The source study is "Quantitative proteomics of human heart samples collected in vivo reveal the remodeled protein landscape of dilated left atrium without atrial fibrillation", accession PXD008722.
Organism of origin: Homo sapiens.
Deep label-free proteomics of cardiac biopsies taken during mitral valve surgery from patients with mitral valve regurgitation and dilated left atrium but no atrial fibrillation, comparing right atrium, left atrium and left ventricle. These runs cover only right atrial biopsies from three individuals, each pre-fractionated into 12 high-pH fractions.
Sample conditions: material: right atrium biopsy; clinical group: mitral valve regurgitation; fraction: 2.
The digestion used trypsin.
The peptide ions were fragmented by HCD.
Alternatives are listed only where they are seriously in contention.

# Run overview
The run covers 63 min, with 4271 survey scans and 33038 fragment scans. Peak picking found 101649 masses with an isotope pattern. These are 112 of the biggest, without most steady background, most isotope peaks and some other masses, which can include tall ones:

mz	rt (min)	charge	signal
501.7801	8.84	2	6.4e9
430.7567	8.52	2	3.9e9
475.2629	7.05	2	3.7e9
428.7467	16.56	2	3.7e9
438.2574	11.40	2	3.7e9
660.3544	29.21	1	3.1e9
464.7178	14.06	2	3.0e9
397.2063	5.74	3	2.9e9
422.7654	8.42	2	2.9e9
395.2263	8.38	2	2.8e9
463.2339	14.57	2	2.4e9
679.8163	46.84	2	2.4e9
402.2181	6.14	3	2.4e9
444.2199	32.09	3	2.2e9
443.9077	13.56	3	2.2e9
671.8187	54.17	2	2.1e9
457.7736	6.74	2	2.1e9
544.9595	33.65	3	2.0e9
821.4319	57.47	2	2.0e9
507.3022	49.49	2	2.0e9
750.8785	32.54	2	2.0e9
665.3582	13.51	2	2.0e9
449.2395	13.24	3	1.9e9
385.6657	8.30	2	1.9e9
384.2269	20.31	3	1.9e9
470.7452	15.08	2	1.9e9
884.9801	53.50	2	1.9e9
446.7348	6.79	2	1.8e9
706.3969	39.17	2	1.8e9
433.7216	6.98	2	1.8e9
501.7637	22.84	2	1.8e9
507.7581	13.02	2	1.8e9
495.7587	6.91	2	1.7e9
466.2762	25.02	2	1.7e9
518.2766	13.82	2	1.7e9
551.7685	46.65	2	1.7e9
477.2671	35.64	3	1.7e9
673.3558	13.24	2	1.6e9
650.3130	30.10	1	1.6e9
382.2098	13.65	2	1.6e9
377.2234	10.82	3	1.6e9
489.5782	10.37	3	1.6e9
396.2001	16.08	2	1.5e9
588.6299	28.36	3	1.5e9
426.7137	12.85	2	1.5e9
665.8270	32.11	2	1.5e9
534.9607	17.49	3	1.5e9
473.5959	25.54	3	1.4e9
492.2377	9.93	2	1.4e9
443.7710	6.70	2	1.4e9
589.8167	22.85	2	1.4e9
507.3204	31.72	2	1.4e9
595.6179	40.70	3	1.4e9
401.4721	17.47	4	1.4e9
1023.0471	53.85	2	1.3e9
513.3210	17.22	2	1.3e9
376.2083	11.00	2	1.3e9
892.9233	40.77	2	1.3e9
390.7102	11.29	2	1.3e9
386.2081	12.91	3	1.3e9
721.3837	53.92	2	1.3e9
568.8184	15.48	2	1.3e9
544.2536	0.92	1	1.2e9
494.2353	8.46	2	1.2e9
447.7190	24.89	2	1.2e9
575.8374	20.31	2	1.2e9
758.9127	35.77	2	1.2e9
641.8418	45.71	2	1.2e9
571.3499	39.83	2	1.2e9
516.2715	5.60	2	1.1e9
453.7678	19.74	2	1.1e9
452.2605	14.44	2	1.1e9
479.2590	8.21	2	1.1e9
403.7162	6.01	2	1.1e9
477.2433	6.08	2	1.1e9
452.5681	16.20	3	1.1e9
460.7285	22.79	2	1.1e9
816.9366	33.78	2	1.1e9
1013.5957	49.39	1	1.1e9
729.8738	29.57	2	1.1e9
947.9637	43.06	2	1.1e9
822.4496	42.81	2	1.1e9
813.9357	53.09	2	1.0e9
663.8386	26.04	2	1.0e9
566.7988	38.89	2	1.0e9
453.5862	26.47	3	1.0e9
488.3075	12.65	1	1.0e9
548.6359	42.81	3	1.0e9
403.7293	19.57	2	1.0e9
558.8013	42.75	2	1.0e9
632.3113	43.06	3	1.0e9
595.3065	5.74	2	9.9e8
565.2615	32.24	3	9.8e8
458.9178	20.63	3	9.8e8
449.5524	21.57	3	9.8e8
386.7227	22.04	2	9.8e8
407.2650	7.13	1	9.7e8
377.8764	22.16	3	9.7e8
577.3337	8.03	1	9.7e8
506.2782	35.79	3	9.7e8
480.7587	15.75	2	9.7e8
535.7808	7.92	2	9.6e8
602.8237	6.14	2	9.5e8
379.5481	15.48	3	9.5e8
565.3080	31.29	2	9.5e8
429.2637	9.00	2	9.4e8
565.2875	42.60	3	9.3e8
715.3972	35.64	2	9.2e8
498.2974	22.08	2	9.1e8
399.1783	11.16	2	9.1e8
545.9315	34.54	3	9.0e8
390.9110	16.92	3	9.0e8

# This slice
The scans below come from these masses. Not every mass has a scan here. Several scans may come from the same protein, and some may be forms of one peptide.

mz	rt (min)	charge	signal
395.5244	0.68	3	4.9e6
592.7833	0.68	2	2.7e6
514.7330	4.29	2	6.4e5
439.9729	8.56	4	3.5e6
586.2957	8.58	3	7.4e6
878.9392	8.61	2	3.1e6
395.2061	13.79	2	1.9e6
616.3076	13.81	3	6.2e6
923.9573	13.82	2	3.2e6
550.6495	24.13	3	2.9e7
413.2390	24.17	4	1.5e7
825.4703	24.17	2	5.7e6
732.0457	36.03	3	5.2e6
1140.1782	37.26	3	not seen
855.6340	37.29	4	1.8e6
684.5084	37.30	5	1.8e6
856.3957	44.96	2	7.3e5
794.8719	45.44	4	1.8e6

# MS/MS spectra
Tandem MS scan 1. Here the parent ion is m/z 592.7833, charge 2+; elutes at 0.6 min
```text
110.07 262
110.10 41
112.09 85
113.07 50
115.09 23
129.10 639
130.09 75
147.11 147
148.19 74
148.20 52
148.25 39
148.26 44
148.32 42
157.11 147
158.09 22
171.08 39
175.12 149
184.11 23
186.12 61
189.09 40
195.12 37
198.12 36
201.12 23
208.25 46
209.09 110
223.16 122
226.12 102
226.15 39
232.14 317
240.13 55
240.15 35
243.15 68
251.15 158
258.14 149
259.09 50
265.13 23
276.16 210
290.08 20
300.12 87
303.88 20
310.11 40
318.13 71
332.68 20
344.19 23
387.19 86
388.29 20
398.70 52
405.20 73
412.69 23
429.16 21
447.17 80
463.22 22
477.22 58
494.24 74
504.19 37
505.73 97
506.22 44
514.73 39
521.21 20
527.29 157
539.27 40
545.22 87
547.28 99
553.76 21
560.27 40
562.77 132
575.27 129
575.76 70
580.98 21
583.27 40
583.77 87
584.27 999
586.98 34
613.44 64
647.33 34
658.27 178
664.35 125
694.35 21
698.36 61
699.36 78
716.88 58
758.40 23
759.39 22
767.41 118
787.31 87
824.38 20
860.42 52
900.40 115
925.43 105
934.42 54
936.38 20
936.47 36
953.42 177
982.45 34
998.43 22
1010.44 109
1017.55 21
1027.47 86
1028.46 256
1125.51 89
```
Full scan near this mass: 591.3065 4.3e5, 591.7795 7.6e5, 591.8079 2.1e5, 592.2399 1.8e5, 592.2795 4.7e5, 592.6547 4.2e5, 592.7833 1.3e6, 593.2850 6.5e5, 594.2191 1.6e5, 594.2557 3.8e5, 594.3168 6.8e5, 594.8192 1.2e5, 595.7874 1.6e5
Peptide candidates:
- RQIEHC(+57.02)EGR (secure, 99%)
From: Desmoplakin (DSP, P15924)
Peak assignments:
110.07 imm(H)
112.09 imm(R-NH3)
157.11 y1-H2O
158.09 y1-NH3
175.12 y1
232.14 y2
332.68 b5^2+
412.69 b6^2+
477.22 b7^2+
504.19 y4-NH3
505.73 b8^2+
506.22 y8-NH3^2+
514.73 y8^2+
521.21 y4
527.29 b4
583.77 p-H2O^2+
584.27 p-NH3^2+
647.33 b5-NH3
658.27 y5
664.35 b5
787.31 y6
824.38 b6
900.40 y7
925.43 a7
953.42 b7
982.45 a8
1010.44 b8
1028.46 y8

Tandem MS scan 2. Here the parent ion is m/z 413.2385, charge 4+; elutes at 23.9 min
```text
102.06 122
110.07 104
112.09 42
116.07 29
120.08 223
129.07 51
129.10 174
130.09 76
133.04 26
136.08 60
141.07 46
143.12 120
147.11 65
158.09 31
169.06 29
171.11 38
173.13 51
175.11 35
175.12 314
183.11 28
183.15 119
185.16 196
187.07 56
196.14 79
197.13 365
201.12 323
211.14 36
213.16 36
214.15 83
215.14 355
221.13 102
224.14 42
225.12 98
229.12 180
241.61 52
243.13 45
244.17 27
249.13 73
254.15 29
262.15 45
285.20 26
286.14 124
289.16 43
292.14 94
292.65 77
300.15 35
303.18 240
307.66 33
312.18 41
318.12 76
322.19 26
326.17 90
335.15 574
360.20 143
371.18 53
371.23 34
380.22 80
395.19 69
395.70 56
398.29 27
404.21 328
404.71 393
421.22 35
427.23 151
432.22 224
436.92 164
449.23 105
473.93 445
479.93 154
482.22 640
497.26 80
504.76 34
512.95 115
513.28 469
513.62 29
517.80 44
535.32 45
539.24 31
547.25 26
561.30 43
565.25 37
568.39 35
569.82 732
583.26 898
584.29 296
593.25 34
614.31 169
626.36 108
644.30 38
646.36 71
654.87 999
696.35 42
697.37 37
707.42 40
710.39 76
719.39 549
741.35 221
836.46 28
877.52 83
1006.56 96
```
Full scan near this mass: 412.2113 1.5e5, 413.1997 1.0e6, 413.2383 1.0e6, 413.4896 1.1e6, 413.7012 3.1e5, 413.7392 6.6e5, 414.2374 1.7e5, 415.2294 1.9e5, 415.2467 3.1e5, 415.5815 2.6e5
Peptide candidates:
- IVEGILKRPPDEQR (secure, 99%)
From: Elongin-B (ELOB, Q15370)
Peak assignments:
102.06 imm(E)
112.09 imm(R-NH3)
158.09 y1-NH3
175.12 y1
185.16 a2
213.16 b2
286.14 internal-VEG
300.15 internal-EGI
303.18 y2
360.20 y12^4+
371.18 y6^2+
380.22 y9^3+
398.29 internal-LKR
432.22 y3
436.92 y11^3+
449.23 y7^2+
479.93 y12^3+
504.76 y8-NH3^2+
512.95 y13^3+
513.28 y8^2+
547.25 y4
561.30 y9-NH3^2+
569.82 y9^2+
626.36 y10^2+
644.30 y5
646.36 y11-NH3^2+
654.87 y11^2+
710.39 y12-H2O^2+
719.39 y12^2+
741.35 y6

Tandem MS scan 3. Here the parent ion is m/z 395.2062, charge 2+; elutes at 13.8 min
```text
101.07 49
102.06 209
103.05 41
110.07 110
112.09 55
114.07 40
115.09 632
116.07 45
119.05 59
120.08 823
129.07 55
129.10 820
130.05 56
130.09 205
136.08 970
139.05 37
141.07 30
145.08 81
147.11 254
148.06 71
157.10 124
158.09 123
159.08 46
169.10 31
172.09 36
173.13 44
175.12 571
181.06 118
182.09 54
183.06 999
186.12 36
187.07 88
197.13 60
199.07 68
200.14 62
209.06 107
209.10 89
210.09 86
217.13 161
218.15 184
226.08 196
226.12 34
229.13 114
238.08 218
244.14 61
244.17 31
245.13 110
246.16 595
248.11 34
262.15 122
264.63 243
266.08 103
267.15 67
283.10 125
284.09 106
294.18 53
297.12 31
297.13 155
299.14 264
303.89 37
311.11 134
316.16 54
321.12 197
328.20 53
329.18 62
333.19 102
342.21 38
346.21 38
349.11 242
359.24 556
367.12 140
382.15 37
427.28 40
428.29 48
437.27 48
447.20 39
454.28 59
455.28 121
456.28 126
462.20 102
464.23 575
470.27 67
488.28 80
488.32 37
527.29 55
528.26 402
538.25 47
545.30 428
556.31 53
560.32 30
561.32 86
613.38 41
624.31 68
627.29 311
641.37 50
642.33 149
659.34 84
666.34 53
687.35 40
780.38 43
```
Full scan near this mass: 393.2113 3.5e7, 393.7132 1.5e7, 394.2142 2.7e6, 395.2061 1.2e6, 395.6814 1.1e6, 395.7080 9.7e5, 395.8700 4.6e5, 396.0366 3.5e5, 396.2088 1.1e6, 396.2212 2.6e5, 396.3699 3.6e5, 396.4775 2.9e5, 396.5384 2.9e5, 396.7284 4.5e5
Peptide candidates: none found

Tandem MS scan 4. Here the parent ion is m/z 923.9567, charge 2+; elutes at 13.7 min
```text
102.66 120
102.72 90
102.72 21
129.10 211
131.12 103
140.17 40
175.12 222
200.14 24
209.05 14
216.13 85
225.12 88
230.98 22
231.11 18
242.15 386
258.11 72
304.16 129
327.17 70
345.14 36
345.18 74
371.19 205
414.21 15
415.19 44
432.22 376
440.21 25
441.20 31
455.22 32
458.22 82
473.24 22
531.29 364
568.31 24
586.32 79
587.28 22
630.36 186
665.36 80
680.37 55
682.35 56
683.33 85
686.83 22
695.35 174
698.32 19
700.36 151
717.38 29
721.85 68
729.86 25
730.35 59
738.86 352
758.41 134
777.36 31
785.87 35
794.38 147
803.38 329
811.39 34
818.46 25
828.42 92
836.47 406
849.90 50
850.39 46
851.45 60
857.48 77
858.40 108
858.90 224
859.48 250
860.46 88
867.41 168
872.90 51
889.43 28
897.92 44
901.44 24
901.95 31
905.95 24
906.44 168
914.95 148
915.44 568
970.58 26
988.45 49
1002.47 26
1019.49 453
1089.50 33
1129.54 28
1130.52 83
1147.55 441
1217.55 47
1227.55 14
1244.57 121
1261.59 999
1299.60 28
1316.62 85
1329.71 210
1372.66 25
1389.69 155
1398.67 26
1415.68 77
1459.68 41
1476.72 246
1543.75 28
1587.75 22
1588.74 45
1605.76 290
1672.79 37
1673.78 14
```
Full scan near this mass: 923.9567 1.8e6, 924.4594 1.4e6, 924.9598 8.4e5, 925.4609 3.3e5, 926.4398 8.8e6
Peptide candidates:
- IQESKNQC(+57.02)TQVVQER (secure, 99%)
From: Desmoplakin (DSP, P15924)
Peak assignments:
175.12 y1
216.13 internal-SK
225.12 b2-NH3
242.15 b2
258.11 internal-QE
304.16 y2
327.17 internal-ESK-H2O
345.14 internal-QES
345.18 internal-ESK
371.19 b3
414.21 y3-H2O
415.19 y3-NH3
432.22 y3
440.21 b4-H2O
458.22 b4
473.24 internal-QESK
531.29 y4
568.31 b5-H2O
586.32 b5
630.36 y5
682.35 b6-H2O
683.33 b6-NH3
686.83 y11-NH3^2+
695.35 y11^2+
700.36 b6
729.86 y12-H2O^2+
730.35 y12-NH3^2+
738.86 y12^2+
758.41 y6
794.38 y13-H2O^2+
803.38 y13^2+
811.39 b7-NH3
828.42 b7
858.40 y14-H2O^2+
858.90 y14-NH3^2+
867.41 y14^2+
914.95 p-H2O^2+
915.44 p-NH3^2+
988.45 b8
1002.47 y8-NH3
1019.49 y8
1089.50 b9
1129.54 y9-H2O
1130.52 y9-NH3
1147.55 y9
1217.55 b10
1244.57 y10-NH3
1261.59 y10
1299.60 b11-NH3
1316.62 b11
1372.66 y11-NH3
1389.69 y11
1398.67 b12-NH3
1415.68 b12
1459.68 y12-NH3
1476.72 y12
1543.75 b13
1587.75 y13-H2O
1588.74 y13-NH3
1605.76 y13
1672.79 b14

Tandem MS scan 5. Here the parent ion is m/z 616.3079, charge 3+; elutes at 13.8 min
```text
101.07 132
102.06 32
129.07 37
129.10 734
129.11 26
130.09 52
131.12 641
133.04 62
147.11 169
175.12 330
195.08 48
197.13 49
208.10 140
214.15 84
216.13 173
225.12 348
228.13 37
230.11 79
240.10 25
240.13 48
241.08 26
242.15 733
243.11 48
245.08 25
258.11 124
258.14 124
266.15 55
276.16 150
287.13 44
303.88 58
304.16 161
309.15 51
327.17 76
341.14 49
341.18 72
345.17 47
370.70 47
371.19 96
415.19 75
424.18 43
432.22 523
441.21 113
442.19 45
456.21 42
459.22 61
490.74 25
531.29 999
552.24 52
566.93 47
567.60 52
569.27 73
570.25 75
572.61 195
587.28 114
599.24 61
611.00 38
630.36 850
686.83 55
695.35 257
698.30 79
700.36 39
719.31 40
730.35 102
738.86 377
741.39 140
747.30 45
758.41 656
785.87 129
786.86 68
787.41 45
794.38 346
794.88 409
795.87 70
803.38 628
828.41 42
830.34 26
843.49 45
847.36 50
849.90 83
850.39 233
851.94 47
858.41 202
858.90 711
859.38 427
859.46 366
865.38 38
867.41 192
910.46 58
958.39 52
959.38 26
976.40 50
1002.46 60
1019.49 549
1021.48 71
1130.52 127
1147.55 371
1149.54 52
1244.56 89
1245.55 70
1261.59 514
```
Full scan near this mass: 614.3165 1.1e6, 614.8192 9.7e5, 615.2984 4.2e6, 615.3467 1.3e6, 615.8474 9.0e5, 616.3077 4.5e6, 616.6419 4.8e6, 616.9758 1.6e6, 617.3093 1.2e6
The same neutral mass as scan 4, at another charge and at about the same time. Shared peaks include that scan's y6, y8, y9, y10, y11^2+, y12^2+, y13^2+ and y14^2+.
Peptide candidates:
- IQESKNQC(+57.02)TQVVQER (secure, 99%)
From: Desmoplakin (DSP, P15924)
Peak assignments:
101.07 imm(Q)
102.06 imm(E)
133.04 imm(C(cam))
175.12 y1
208.10 y3-NH3^2+
214.15 a2
216.13 internal-SK
225.12 b2-NH3
228.13 internal-QV
230.11 internal-TQ
240.10 internal-QE-H2O
242.15 b2
243.11 internal-NQ
258.11 internal-QE
266.15 y4^2+
287.13 y2-NH3
304.16 y2
327.17 internal-ESK-H2O
345.17 internal-ESK
370.70 y6-H2O^2+
371.19 b3
415.19 y3-NH3
432.22 y3
459.22 internal-ESKN
531.29 y4
630.36 y5
686.83 y11-NH3^2+
695.35 y11^2+
700.36 b6
730.35 y12-NH3^2+
738.86 y12^2+
741.39 y6-NH3
758.41 y6
794.38 y13-H2O^2+
794.88 y13-NH3^2+
803.38 y13^2+
858.41 y14-H2O^2+
858.90 y14-NH3^2+
859.46 y7
867.41 y14^2+
1019.49 y8
1130.52 y9-NH3
1147.55 y9
1244.56 y10-NH3
1261.59 y10

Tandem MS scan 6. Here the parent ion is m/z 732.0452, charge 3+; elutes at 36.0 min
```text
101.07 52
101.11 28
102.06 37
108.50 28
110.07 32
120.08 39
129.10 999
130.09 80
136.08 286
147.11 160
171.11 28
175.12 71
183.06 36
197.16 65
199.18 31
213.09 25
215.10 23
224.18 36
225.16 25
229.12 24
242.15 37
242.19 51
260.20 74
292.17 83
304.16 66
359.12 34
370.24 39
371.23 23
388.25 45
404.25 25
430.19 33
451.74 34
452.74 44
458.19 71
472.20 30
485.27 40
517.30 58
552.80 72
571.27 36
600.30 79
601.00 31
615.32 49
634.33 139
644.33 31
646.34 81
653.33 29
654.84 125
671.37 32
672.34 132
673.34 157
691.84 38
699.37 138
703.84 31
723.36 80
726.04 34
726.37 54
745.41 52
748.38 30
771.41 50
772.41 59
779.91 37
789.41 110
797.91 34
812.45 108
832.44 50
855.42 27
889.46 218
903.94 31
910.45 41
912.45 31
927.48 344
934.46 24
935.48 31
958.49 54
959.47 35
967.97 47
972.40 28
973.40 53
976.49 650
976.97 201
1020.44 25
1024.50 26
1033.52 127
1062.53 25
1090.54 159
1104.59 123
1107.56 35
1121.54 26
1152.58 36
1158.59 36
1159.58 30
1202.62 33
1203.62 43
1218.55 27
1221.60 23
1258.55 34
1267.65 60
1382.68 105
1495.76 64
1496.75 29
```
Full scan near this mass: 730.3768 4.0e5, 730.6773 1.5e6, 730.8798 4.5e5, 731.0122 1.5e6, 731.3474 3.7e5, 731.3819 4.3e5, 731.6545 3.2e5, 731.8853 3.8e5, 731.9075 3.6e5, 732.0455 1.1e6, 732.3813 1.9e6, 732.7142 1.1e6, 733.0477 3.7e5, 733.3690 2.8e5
Peptide candidates:
- KLGADDVIDYKSGSVEEQLK (secure, 99%)
From: NAD(P)H oxidoreductase RTN4IP1, mitochondrial (RTN4IP1, Q8WWV3)
Peak assignments:
101.07 imm(Q)
101.11 a1
102.06 imm(E)
129.10 y1-H2O
130.09 y1-NH3
136.08 imm(Y)
147.11 y1
171.11 internal-LG
215.10 internal-DV
224.18 b2-H2O
225.16 b2-NH3
229.12 internal-ID
242.15 internal-QL
242.19 b2
260.20 y2
292.17 internal-YK
359.12 internal-GADD
370.24 b4
371.23 y3-NH3
388.25 y3
485.27 b5
517.30 y4
552.80 y10^2+
600.30 b6
634.33 y11^2+
644.33 b12-H2O^2+
646.34 y5
653.33 b12^2+
671.37 a7
691.84 y12^2+
699.37 b7
726.04 p-H2O^3+
726.37 p-NH3^3+
745.41 y6
748.38 y13^2+
789.41 y14-NH3^2+
797.91 y14^2+
812.45 b8
832.44 y7
855.42 y15^2+
889.46 y8
903.94 b17^2+
910.45 b9-NH3
927.48 b9
958.49 y9-H2O
959.47 y9-NH3
967.97 b18^2+
976.49 y9
976.97 y18^2+
1033.52 y19^2+
1090.54 b10
1104.59 y10
1267.65 y11
1382.68 y12
1495.76 y13
Another precursor seems to contribute: NEHVDYVDVGGAYVGPTQNR, 3+, precursor 730.68. Ions: y1 175.12, y5 615.32, y6 672.34, y7 771.41, y10 1062.53

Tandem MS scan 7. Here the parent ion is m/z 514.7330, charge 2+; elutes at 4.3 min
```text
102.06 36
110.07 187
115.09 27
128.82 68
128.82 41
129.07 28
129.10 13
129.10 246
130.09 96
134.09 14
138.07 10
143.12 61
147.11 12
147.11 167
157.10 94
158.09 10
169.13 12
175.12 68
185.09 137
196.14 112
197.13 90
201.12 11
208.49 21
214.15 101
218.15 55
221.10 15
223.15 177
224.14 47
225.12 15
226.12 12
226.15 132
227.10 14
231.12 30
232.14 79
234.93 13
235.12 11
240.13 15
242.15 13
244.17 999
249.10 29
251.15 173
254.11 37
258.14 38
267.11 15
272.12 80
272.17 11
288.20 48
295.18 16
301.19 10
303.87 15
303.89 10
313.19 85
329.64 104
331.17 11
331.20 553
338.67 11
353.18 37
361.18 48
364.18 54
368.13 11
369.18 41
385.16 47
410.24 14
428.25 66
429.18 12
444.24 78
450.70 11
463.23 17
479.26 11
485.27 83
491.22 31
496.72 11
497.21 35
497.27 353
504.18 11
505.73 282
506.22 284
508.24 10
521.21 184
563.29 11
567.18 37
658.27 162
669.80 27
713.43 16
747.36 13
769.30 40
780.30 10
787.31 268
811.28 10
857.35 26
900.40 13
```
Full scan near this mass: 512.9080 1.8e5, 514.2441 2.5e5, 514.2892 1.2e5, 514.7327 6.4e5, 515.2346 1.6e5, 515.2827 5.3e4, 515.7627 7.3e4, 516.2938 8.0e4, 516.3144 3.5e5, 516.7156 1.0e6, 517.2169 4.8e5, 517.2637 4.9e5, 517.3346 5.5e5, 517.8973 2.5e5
Compared with scan 1, this peptide measures about 156.10 Da lighter. Shared peaks include scan 1's y1, y2, y4, y5, y6 and y7. Moved by the same mass: scan 1's b5 to 508.24 (b4 here).
Peptide candidates:
- QIEHC(+57.02)EGR (secure, 99%)
From: Desmoplakin (DSP, P15924)
Peak assignments:
102.06 imm(E)
110.07 imm(H)
158.09 y1-NH3
175.12 y1
214.15 a2
224.14 b2-H2O
225.12 b2-NH3
232.14 y2
242.15 b2
329.64 y5^2+
353.18 b3-H2O
361.18 y3
385.16 y6-H2O^2+
450.70 y7^2+
491.22 b4-NH3
504.18 y4-NH3
505.73 p-H2O^2+
506.22 p-NH3^2+
508.24 b4
521.21 y4
658.27 y5
769.30 y6-H2O
780.30 b6-NH3
787.31 y6
900.40 y7

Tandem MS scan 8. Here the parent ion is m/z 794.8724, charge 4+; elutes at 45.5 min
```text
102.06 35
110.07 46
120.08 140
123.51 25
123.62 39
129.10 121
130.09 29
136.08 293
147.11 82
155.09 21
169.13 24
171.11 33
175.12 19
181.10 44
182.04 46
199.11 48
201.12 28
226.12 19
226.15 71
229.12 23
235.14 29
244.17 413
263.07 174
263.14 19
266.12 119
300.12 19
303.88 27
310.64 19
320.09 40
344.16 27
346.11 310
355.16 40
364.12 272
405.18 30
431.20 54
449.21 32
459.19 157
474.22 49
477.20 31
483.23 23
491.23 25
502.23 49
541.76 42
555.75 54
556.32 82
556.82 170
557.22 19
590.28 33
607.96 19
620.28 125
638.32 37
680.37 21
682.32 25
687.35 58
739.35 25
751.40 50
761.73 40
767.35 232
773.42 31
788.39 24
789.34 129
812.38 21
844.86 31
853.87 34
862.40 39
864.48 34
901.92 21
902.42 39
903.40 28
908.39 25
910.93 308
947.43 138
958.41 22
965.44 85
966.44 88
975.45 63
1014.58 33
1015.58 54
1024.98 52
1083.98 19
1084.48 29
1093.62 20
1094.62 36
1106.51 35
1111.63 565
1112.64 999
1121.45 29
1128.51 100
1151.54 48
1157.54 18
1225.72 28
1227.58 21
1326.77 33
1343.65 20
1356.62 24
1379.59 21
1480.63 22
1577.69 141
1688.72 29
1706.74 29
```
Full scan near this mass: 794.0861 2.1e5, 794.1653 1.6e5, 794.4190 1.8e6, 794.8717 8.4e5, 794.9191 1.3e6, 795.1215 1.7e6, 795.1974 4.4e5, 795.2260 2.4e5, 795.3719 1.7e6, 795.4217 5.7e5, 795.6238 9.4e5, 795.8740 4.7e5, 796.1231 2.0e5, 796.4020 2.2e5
Peptide candidates:
- HQPQEFPTYVEPTN(+0.98)DEIC(+57.02)EAFRKDPK (outside chance, 35%)
From: Vitamin D-binding protein (GC, P02774), if the peptide is right
Peak assignments:
102.06 imm(E)
110.07 imm(H)
120.08 imm(F)
129.10 y1-H2O
130.09 y1-NH3
136.08 imm(Y)
147.11 y1
226.15 y2-H2O
235.14 y4-H2O^2+
244.17 y2
266.12 b2
310.64 b5^2+
355.16 internal-PQE
405.18 internal-QEF
474.22 b8-H2O^2+
483.23 b8^2+
491.23 b4
502.23 internal-PQEF
555.75 b9-H2O^2+
590.28 internal-PTYVE
620.28 b5
739.35 a6
767.35 b6
773.42 y6-NH3
862.40 y14^2+
901.92 y15-H2O^2+
902.42 y15-NH3^2+
910.93 y15^2+
947.43 b8-H2O
965.44 b8
966.44 y16-H2O^2+
975.45 y16^2+
1024.98 y17^2+
1106.51 y18^2+
1128.51 b9
1227.58 b10
1356.62 b11

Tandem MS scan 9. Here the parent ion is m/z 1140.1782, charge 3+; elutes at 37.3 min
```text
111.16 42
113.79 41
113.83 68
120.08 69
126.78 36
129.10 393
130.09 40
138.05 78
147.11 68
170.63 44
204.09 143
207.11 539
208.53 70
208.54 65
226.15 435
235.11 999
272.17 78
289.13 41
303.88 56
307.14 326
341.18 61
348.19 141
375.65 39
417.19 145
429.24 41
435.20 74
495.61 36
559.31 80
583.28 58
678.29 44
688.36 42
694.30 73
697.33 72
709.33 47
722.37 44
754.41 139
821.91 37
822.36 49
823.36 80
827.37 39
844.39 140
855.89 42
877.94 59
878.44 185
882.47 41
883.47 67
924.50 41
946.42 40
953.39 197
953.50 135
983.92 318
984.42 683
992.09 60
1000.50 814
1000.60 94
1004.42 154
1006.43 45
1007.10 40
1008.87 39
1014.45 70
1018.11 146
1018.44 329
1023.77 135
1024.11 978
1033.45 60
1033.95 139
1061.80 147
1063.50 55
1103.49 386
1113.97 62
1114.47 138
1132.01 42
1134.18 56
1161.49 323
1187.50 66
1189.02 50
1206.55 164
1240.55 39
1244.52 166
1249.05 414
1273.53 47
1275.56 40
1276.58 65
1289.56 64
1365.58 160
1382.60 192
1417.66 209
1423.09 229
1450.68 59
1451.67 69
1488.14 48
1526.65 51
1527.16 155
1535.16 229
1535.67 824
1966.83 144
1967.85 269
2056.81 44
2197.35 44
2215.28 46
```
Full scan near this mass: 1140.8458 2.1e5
Peptide candidates:
- SFIPKDNQN(+0.98)FC(+57.02)VPC(+57.02)YEKQHAMQC(+57.02)VQC(+57.02)K as its M+1 isotope (uncertain, 55%)
- SFIPKDNQNFC(+57.02)VPC(+57.02)YEKQHAMQC(+57.02)VQC(+57.02)K as its M+2 isotope (outside chance, 25%)
- SFIPKDN(+0.98)QNFC(+57.02)VPC(+57.02)YEKQHAMQC(+57.02)VQC(+57.02)K as its M+1 isotope (outside chance, 5%)
A deamidated peptide is hard to tell from a heavier isotope of the unmodified one.
From: Four and a half LIM domains protein 2 (FHL2, Q14192)
Peak assignments (best match):
120.08 imm(F)
129.10 y1-H2O
130.09 y1-NH3
147.11 y1
207.11 a2
235.11 b2
289.13 y2-H2O
307.14 y2
341.18 internal-PKD
348.19 b3
417.19 y3-H2O
435.20 y3
583.28 internal-PKDNQ
678.29 internal-PC(+57.02)YEK
688.36 b6
694.30 y5
709.33 y11^2+
822.36 y6
823.36 y6 isotope
953.39 y7
983.92 y15^2+
984.42 y15^2+ isotope
1024.11 y24^3+
1033.45 y16^2+
1033.95 y16^2+ isotope
1061.80 y25^3+
1161.49 y9
1189.02 b19-NH3^2+
1244.52 y19^2+
1289.56 y10
1365.58 y21^2+
1417.66 y11
1423.09 y22^2+
1451.67 b12
1526.65 y24-H2O^2+
1527.16 y24-NH3^2+
1535.67 y24^2+
1966.83 y15
1967.85 y15 isotope

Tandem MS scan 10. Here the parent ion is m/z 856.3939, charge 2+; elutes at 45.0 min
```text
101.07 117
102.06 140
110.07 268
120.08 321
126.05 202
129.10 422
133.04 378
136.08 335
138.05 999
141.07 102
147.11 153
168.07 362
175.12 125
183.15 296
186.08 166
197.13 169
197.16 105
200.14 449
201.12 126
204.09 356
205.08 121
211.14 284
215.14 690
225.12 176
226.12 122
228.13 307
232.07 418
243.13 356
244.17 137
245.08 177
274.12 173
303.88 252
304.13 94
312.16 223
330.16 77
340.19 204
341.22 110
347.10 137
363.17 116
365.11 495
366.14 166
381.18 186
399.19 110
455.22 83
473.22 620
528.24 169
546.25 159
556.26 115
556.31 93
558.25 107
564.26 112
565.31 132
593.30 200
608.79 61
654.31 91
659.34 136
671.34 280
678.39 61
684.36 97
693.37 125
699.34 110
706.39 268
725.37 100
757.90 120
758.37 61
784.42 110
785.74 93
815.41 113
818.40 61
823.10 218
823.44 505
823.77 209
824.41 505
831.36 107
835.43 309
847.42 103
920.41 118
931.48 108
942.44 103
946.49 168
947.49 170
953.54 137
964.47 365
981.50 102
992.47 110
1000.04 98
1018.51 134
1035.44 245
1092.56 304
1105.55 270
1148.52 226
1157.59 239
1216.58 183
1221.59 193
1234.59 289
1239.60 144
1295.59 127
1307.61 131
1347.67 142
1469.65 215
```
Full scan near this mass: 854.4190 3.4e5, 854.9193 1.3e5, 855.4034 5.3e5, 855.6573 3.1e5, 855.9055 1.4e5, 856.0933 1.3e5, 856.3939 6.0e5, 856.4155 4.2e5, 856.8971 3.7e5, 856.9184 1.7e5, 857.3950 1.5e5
Peptide candidates:
- ELSSFIDKGQELC(+57.02)AD (secure, 99%)
From: Vitamin D-binding protein (GC, P02774)
Peak assignments:
101.07 imm(Q)
102.06 a1
120.08 imm(F)
133.04 imm(C(cam))
205.08 y2
215.14 a2
225.12 b2-H2O
243.13 b2
312.16 b3-H2O
330.16 b3
347.10 y3-H2O
365.11 y3
399.19 b4-H2O
546.25 b5-H2O
564.26 b5
608.79 b11-H2O^2+
659.34 b6-H2O
920.41 y8
1035.44 y9
1105.55 b10
1148.52 y10
1216.58 b11-H2O
1234.59 b11
1295.59 y11
1347.67 b12
1469.65 y13

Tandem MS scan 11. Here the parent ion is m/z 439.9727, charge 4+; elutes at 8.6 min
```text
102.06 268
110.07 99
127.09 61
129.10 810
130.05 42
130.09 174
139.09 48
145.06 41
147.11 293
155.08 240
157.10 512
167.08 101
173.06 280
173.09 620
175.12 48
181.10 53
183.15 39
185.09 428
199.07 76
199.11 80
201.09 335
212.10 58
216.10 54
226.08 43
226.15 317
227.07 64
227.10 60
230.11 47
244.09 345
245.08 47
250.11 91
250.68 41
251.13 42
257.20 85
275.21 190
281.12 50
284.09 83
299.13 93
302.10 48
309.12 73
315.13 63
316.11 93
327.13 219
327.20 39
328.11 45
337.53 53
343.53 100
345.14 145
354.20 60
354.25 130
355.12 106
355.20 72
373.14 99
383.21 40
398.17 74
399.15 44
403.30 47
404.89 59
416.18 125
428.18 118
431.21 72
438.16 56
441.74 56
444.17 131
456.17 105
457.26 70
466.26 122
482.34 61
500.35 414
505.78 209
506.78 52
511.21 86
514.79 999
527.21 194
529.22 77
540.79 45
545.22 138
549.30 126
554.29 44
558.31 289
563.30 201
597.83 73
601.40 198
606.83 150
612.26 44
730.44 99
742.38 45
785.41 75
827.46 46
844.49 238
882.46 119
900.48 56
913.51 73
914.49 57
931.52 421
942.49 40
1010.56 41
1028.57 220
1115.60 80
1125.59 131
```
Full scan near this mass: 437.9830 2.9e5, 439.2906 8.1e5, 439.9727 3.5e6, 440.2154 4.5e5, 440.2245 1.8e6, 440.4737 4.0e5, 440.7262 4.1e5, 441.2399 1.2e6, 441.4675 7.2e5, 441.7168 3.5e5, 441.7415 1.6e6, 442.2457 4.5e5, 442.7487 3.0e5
Peptide candidates:
- AEDGATPSPSNETPKKK (secure, 99%)
From: Myristoylated alanine-rich C-kinase substrate (MARCKS, P29966)
Peak assignments:
102.06 imm(E)
129.10 y1-H2O
130.09 y1-NH3
145.06 internal-DG-CO
147.11 y1
157.10 internal-PS-CO
167.08 internal-PS-H2O
173.06 internal-DG
173.09 a2
181.10 internal-TP-H2O
185.09 internal-PS
199.11 internal-TP
201.09 b2
212.10 internal-GAT-H2O
216.10 internal-NE-CO
226.08 internal-NE-H2O
226.15 internal-PK
227.07 internal-ED-H2O
230.11 internal-GAT
244.09 internal-NE
245.08 internal-ED
250.68 y4^2+
257.20 y2-H2O
275.21 y2
281.12 internal-PSN-H2O
284.09 internal-EDG-H2O
299.13 internal-PSN
302.10 internal-EDG
316.11 b3
327.20 internal-TPK
343.53 y9^3+
345.14 a4
354.25 internal-PKK
355.12 b4-H2O
373.14 b4
403.30 y3
404.89 y11^3+
416.18 a5
428.18 internal-PSNE
444.17 b5
457.26 y8-H2O^2+
466.26 y8^2+
482.34 y4-H2O
500.35 y4
505.78 y9-H2O^2+
514.79 y9^2+
527.21 b6-H2O
529.22 internal-PSNET
545.22 b6
549.30 y10-H2O^2+
558.31 y10^2+
597.83 y11-H2O^2+
601.40 y5
606.83 y11^2+
612.26 internal-PSPSNE
730.44 y6
827.46 y7-NH3
844.49 y7
913.51 y8-H2O
914.49 y8-NH3
931.52 y8
1010.56 y9-H2O
1028.57 y9
1115.60 y10

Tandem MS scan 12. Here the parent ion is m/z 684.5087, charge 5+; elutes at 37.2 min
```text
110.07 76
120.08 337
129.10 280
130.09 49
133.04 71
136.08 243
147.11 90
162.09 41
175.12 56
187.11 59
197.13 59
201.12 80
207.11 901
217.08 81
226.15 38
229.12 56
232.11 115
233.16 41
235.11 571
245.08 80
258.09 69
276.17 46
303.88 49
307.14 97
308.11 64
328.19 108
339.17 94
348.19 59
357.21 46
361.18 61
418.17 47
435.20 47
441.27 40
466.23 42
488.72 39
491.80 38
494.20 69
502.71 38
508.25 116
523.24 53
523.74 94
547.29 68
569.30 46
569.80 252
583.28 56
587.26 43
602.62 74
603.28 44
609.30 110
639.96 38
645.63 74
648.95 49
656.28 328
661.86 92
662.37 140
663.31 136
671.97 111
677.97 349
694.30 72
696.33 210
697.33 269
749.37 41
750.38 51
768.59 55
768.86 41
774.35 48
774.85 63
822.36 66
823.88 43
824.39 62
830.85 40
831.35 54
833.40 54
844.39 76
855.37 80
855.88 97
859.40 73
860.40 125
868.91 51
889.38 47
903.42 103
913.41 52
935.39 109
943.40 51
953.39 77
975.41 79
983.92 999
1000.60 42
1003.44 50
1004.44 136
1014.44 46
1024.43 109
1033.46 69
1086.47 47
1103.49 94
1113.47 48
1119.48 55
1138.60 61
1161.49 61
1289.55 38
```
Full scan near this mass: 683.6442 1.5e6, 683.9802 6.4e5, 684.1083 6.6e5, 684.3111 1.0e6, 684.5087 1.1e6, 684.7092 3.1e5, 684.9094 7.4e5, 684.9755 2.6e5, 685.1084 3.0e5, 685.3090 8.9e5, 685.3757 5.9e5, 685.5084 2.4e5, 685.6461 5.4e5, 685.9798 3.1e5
Peptide candidates:
- SFIPKDNQNFC(+57.02)VPC(+57.02)YEKQHAMQC(+57.02)VQC(+57.02)K as its M+2 isotope (favoured, 75%)
- SFIPKDN(+0.98)QNFC(+57.02)VPC(+57.02)YEKQHAMQC(+57.02)VQC(+57.02)K as its M+1 isotope (outside chance, 15%)
- SFIPKDNQ(+0.98)NFC(+57.02)VPC(+57.02)YEKQHAMQC(+57.02)VQC(+57.02)K as its M+1 isotope (outside chance, 5%)
A deamidated peptide is hard to tell from a heavier isotope of the unmodified one.
From: Four and a half LIM domains protein 2 (FHL2, Q14192)
Peak assignments (best match):
110.07 imm(H)
120.08 imm(F)
129.10 y1-H2O
130.09 y1-NH3
133.04 imm(C(cam))
136.08 imm(Y)
147.11 y1
197.13 internal-VP
207.11 a2
226.15 internal-PK
235.11 b2
258.09 internal-PC(+57.02)
307.14 y2
308.11 internal-FC(+57.02)
348.19 b3
418.17 y3-NH3
435.20 y3
583.28 internal-PKDNQ
656.28 y15^3+
694.30 y5
822.36 y6
855.37 y13^2+
855.88 y13^2+ isotope
935.39 y14^2+
975.41 y15-NH3^2+
983.92 y15^2+
1024.43 y8
1033.46 y16^2+
1113.47 y17^2+
1161.49 y9
1289.55 y10

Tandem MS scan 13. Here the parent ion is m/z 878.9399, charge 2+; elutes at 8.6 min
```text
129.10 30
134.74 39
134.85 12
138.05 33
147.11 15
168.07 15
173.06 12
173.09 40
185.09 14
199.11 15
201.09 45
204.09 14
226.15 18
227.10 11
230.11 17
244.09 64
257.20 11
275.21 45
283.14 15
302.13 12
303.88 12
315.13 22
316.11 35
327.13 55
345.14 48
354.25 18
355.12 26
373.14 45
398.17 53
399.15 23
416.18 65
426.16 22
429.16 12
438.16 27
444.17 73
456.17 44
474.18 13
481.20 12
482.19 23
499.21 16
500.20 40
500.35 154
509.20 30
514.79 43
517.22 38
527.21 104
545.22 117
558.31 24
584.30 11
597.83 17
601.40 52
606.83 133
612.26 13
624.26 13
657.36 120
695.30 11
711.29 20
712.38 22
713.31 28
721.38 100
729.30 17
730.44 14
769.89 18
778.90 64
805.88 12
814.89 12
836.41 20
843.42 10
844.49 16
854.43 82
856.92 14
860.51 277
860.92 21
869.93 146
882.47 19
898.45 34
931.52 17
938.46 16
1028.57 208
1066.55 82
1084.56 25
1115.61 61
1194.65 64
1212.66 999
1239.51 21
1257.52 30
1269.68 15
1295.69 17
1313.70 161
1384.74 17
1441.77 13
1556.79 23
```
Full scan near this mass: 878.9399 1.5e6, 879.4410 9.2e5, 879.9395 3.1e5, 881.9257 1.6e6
Same neutral mass as scan 11, in a different charge state and at about the same time. The peaks in common include scan 11's y6, y7, y8, y9, y9^2+, y10, y10^2+ and y11^2+.
Peptide candidates:
- AEDGATPSPSNETPKKK (secure, 99%)
From: Myristoylated alanine-rich C-kinase substrate (MARCKS, P29966)
Peak assignments:
129.10 y1-H2O
147.11 y1
173.06 internal-DG
173.09 a2
185.09 internal-PS
199.11 internal-TP
201.09 b2
226.15 internal-PK
230.11 internal-GAT
244.09 internal-NE
257.20 y2-H2O
275.21 y2
316.11 b3
345.14 a4
354.25 internal-PKK
355.12 b4-H2O
373.14 b4
416.18 a5
426.16 b5-H2O
444.17 b5
500.35 y4
514.79 y9^2+
517.22 a6
527.21 b6-H2O
545.22 b6
558.31 y10^2+
597.83 y11-H2O^2+
601.40 y5
606.83 y11^2+
612.26 internal-PSPSNE
624.26 b7-H2O
657.36 y12^2+
711.29 b8-H2O
712.38 y14-H2O^2+
721.38 y14^2+
729.30 b8
730.44 y6
769.89 y15-H2O^2+
778.90 y15^2+
805.88 b16^2+
843.42 y16^2+
844.49 y7
869.93 p-H2O^2+
931.52 y8
1028.57 y9
1115.61 y10
1194.65 y11-H2O
1212.66 y11
1239.51 b13-H2O
1257.52 b13
1295.69 y12-H2O
1313.70 y12
1384.74 y13
1441.77 y14
1556.79 y15

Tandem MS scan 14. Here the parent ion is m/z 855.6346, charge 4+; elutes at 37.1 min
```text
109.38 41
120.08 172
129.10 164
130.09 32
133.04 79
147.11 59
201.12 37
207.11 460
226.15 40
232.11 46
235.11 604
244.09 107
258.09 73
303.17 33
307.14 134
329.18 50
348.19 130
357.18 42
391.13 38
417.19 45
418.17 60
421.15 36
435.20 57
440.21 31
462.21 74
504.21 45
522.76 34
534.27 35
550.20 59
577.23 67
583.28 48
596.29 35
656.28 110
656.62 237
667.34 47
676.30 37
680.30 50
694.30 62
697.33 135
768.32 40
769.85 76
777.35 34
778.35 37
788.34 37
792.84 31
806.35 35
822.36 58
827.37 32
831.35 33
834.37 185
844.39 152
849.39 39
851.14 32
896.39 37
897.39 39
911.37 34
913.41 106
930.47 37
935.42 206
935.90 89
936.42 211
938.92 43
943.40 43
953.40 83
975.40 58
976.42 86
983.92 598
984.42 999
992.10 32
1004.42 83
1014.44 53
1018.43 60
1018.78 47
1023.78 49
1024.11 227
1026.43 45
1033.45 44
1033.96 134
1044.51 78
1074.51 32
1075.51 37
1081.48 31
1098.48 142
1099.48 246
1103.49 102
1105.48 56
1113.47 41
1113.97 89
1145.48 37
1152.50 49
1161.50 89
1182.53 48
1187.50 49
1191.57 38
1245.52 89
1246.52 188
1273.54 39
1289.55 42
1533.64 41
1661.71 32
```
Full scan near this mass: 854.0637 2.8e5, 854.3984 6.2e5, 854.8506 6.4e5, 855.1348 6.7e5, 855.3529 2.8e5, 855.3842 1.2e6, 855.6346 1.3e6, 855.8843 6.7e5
Peptide candidates:
- SFIPKDNQNFC(+57.02)VPC(+57.02)YEKQHAMQC(+57.02)VQC(+57.02)K as its M+3 isotope (secure, 99%)
From: Four and a half LIM domains protein 2 (FHL2, Q14192)
Peak assignments:
120.08 imm(F)
129.10 y1-H2O
130.09 y1-NH3
133.04 imm(C(cam))
147.11 y1
207.11 a2
235.11 b2
307.14 y2
348.19 b3
417.19 y3-H2O
418.17 y3-NH3
421.15 internal-PC(+57.02)Y
435.20 y3
504.21 y8-NH3^2+
522.76 b9^2+
534.27 y4
550.20 internal-PC(+57.02)YE
583.28 internal-PKDNQ
596.29 b10^2+
656.28 y15^3+
656.62 y15^3+ isotope
676.30 b11^2+
694.30 y5
697.33 internal-PKDNQN
806.35 internal-PC(+57.02)YEKQ
822.36 y6
930.47 b8
953.40 y7
975.40 y15-NH3^2+
983.92 y15^2+
984.42 y15^2+ isotope
1023.78 y24^3+
1024.11 y24^3+ isotope
1033.45 y16^2+
1033.96 y16^2+ isotope
1044.51 b9
1113.47 y17^2+
1113.97 y17^2+ isotope
1161.50 y9
1191.57 b10
1289.55 y10

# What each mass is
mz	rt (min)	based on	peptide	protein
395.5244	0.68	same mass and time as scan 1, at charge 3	RQIEHC(+57.02)EGR	DSP
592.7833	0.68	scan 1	RQIEHC(+57.02)EGR	DSP
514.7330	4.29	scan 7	QIEHC(+57.02)EGR	DSP
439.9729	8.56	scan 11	AEDGATPSPSNETPKKK	MARCKS
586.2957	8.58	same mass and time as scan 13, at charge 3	AEDGATPSPSNETPKKK	MARCKS
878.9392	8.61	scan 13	AEDGATPSPSNETPKKK	MARCKS
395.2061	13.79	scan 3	not assigned	-
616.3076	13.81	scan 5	IQESKNQC(+57.02)TQVVQER	DSP
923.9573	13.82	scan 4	IQESKNQC(+57.02)TQVVQER	DSP
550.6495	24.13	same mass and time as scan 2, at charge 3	IVEGILKRPPDEQR	ELOB
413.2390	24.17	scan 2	IVEGILKRPPDEQR	ELOB
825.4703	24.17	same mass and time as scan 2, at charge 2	IVEGILKRPPDEQR	ELOB
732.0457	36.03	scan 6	KLGADDVIDYKSGSVEEQLK	RTN4IP1
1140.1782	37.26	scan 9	SFIPKDNQN(+0.98)FC(+57.02)VPC(+57.02)YEKQHAMQC(+57.02)VQC(+57.02)K as its M+1 isotope (uncertain)	FHL2
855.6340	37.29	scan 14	SFIPKDNQNFC(+57.02)VPC(+57.02)YEKQHAMQC(+57.02)VQC(+57.02)K as its M+3 isotope	FHL2
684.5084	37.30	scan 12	SFIPKDNQNFC(+57.02)VPC(+57.02)YEKQHAMQC(+57.02)VQC(+57.02)K as its M+2 isotope (uncertain)	FHL2
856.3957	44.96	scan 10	ELSSFIDKGQELC(+57.02)AD	GC
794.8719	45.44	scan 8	HQPQEFPTYVEPTN(+0.98)DEIC(+57.02)EAFRKDPK (only a guess)	GC, if the peptide is right

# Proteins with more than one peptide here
- Scans 1, 4, 5 and 7: 3 peptides of Desmoplakin (DSP, P15924). These scans cover residues 677-685 and 1798-1812 of its 2871 residues.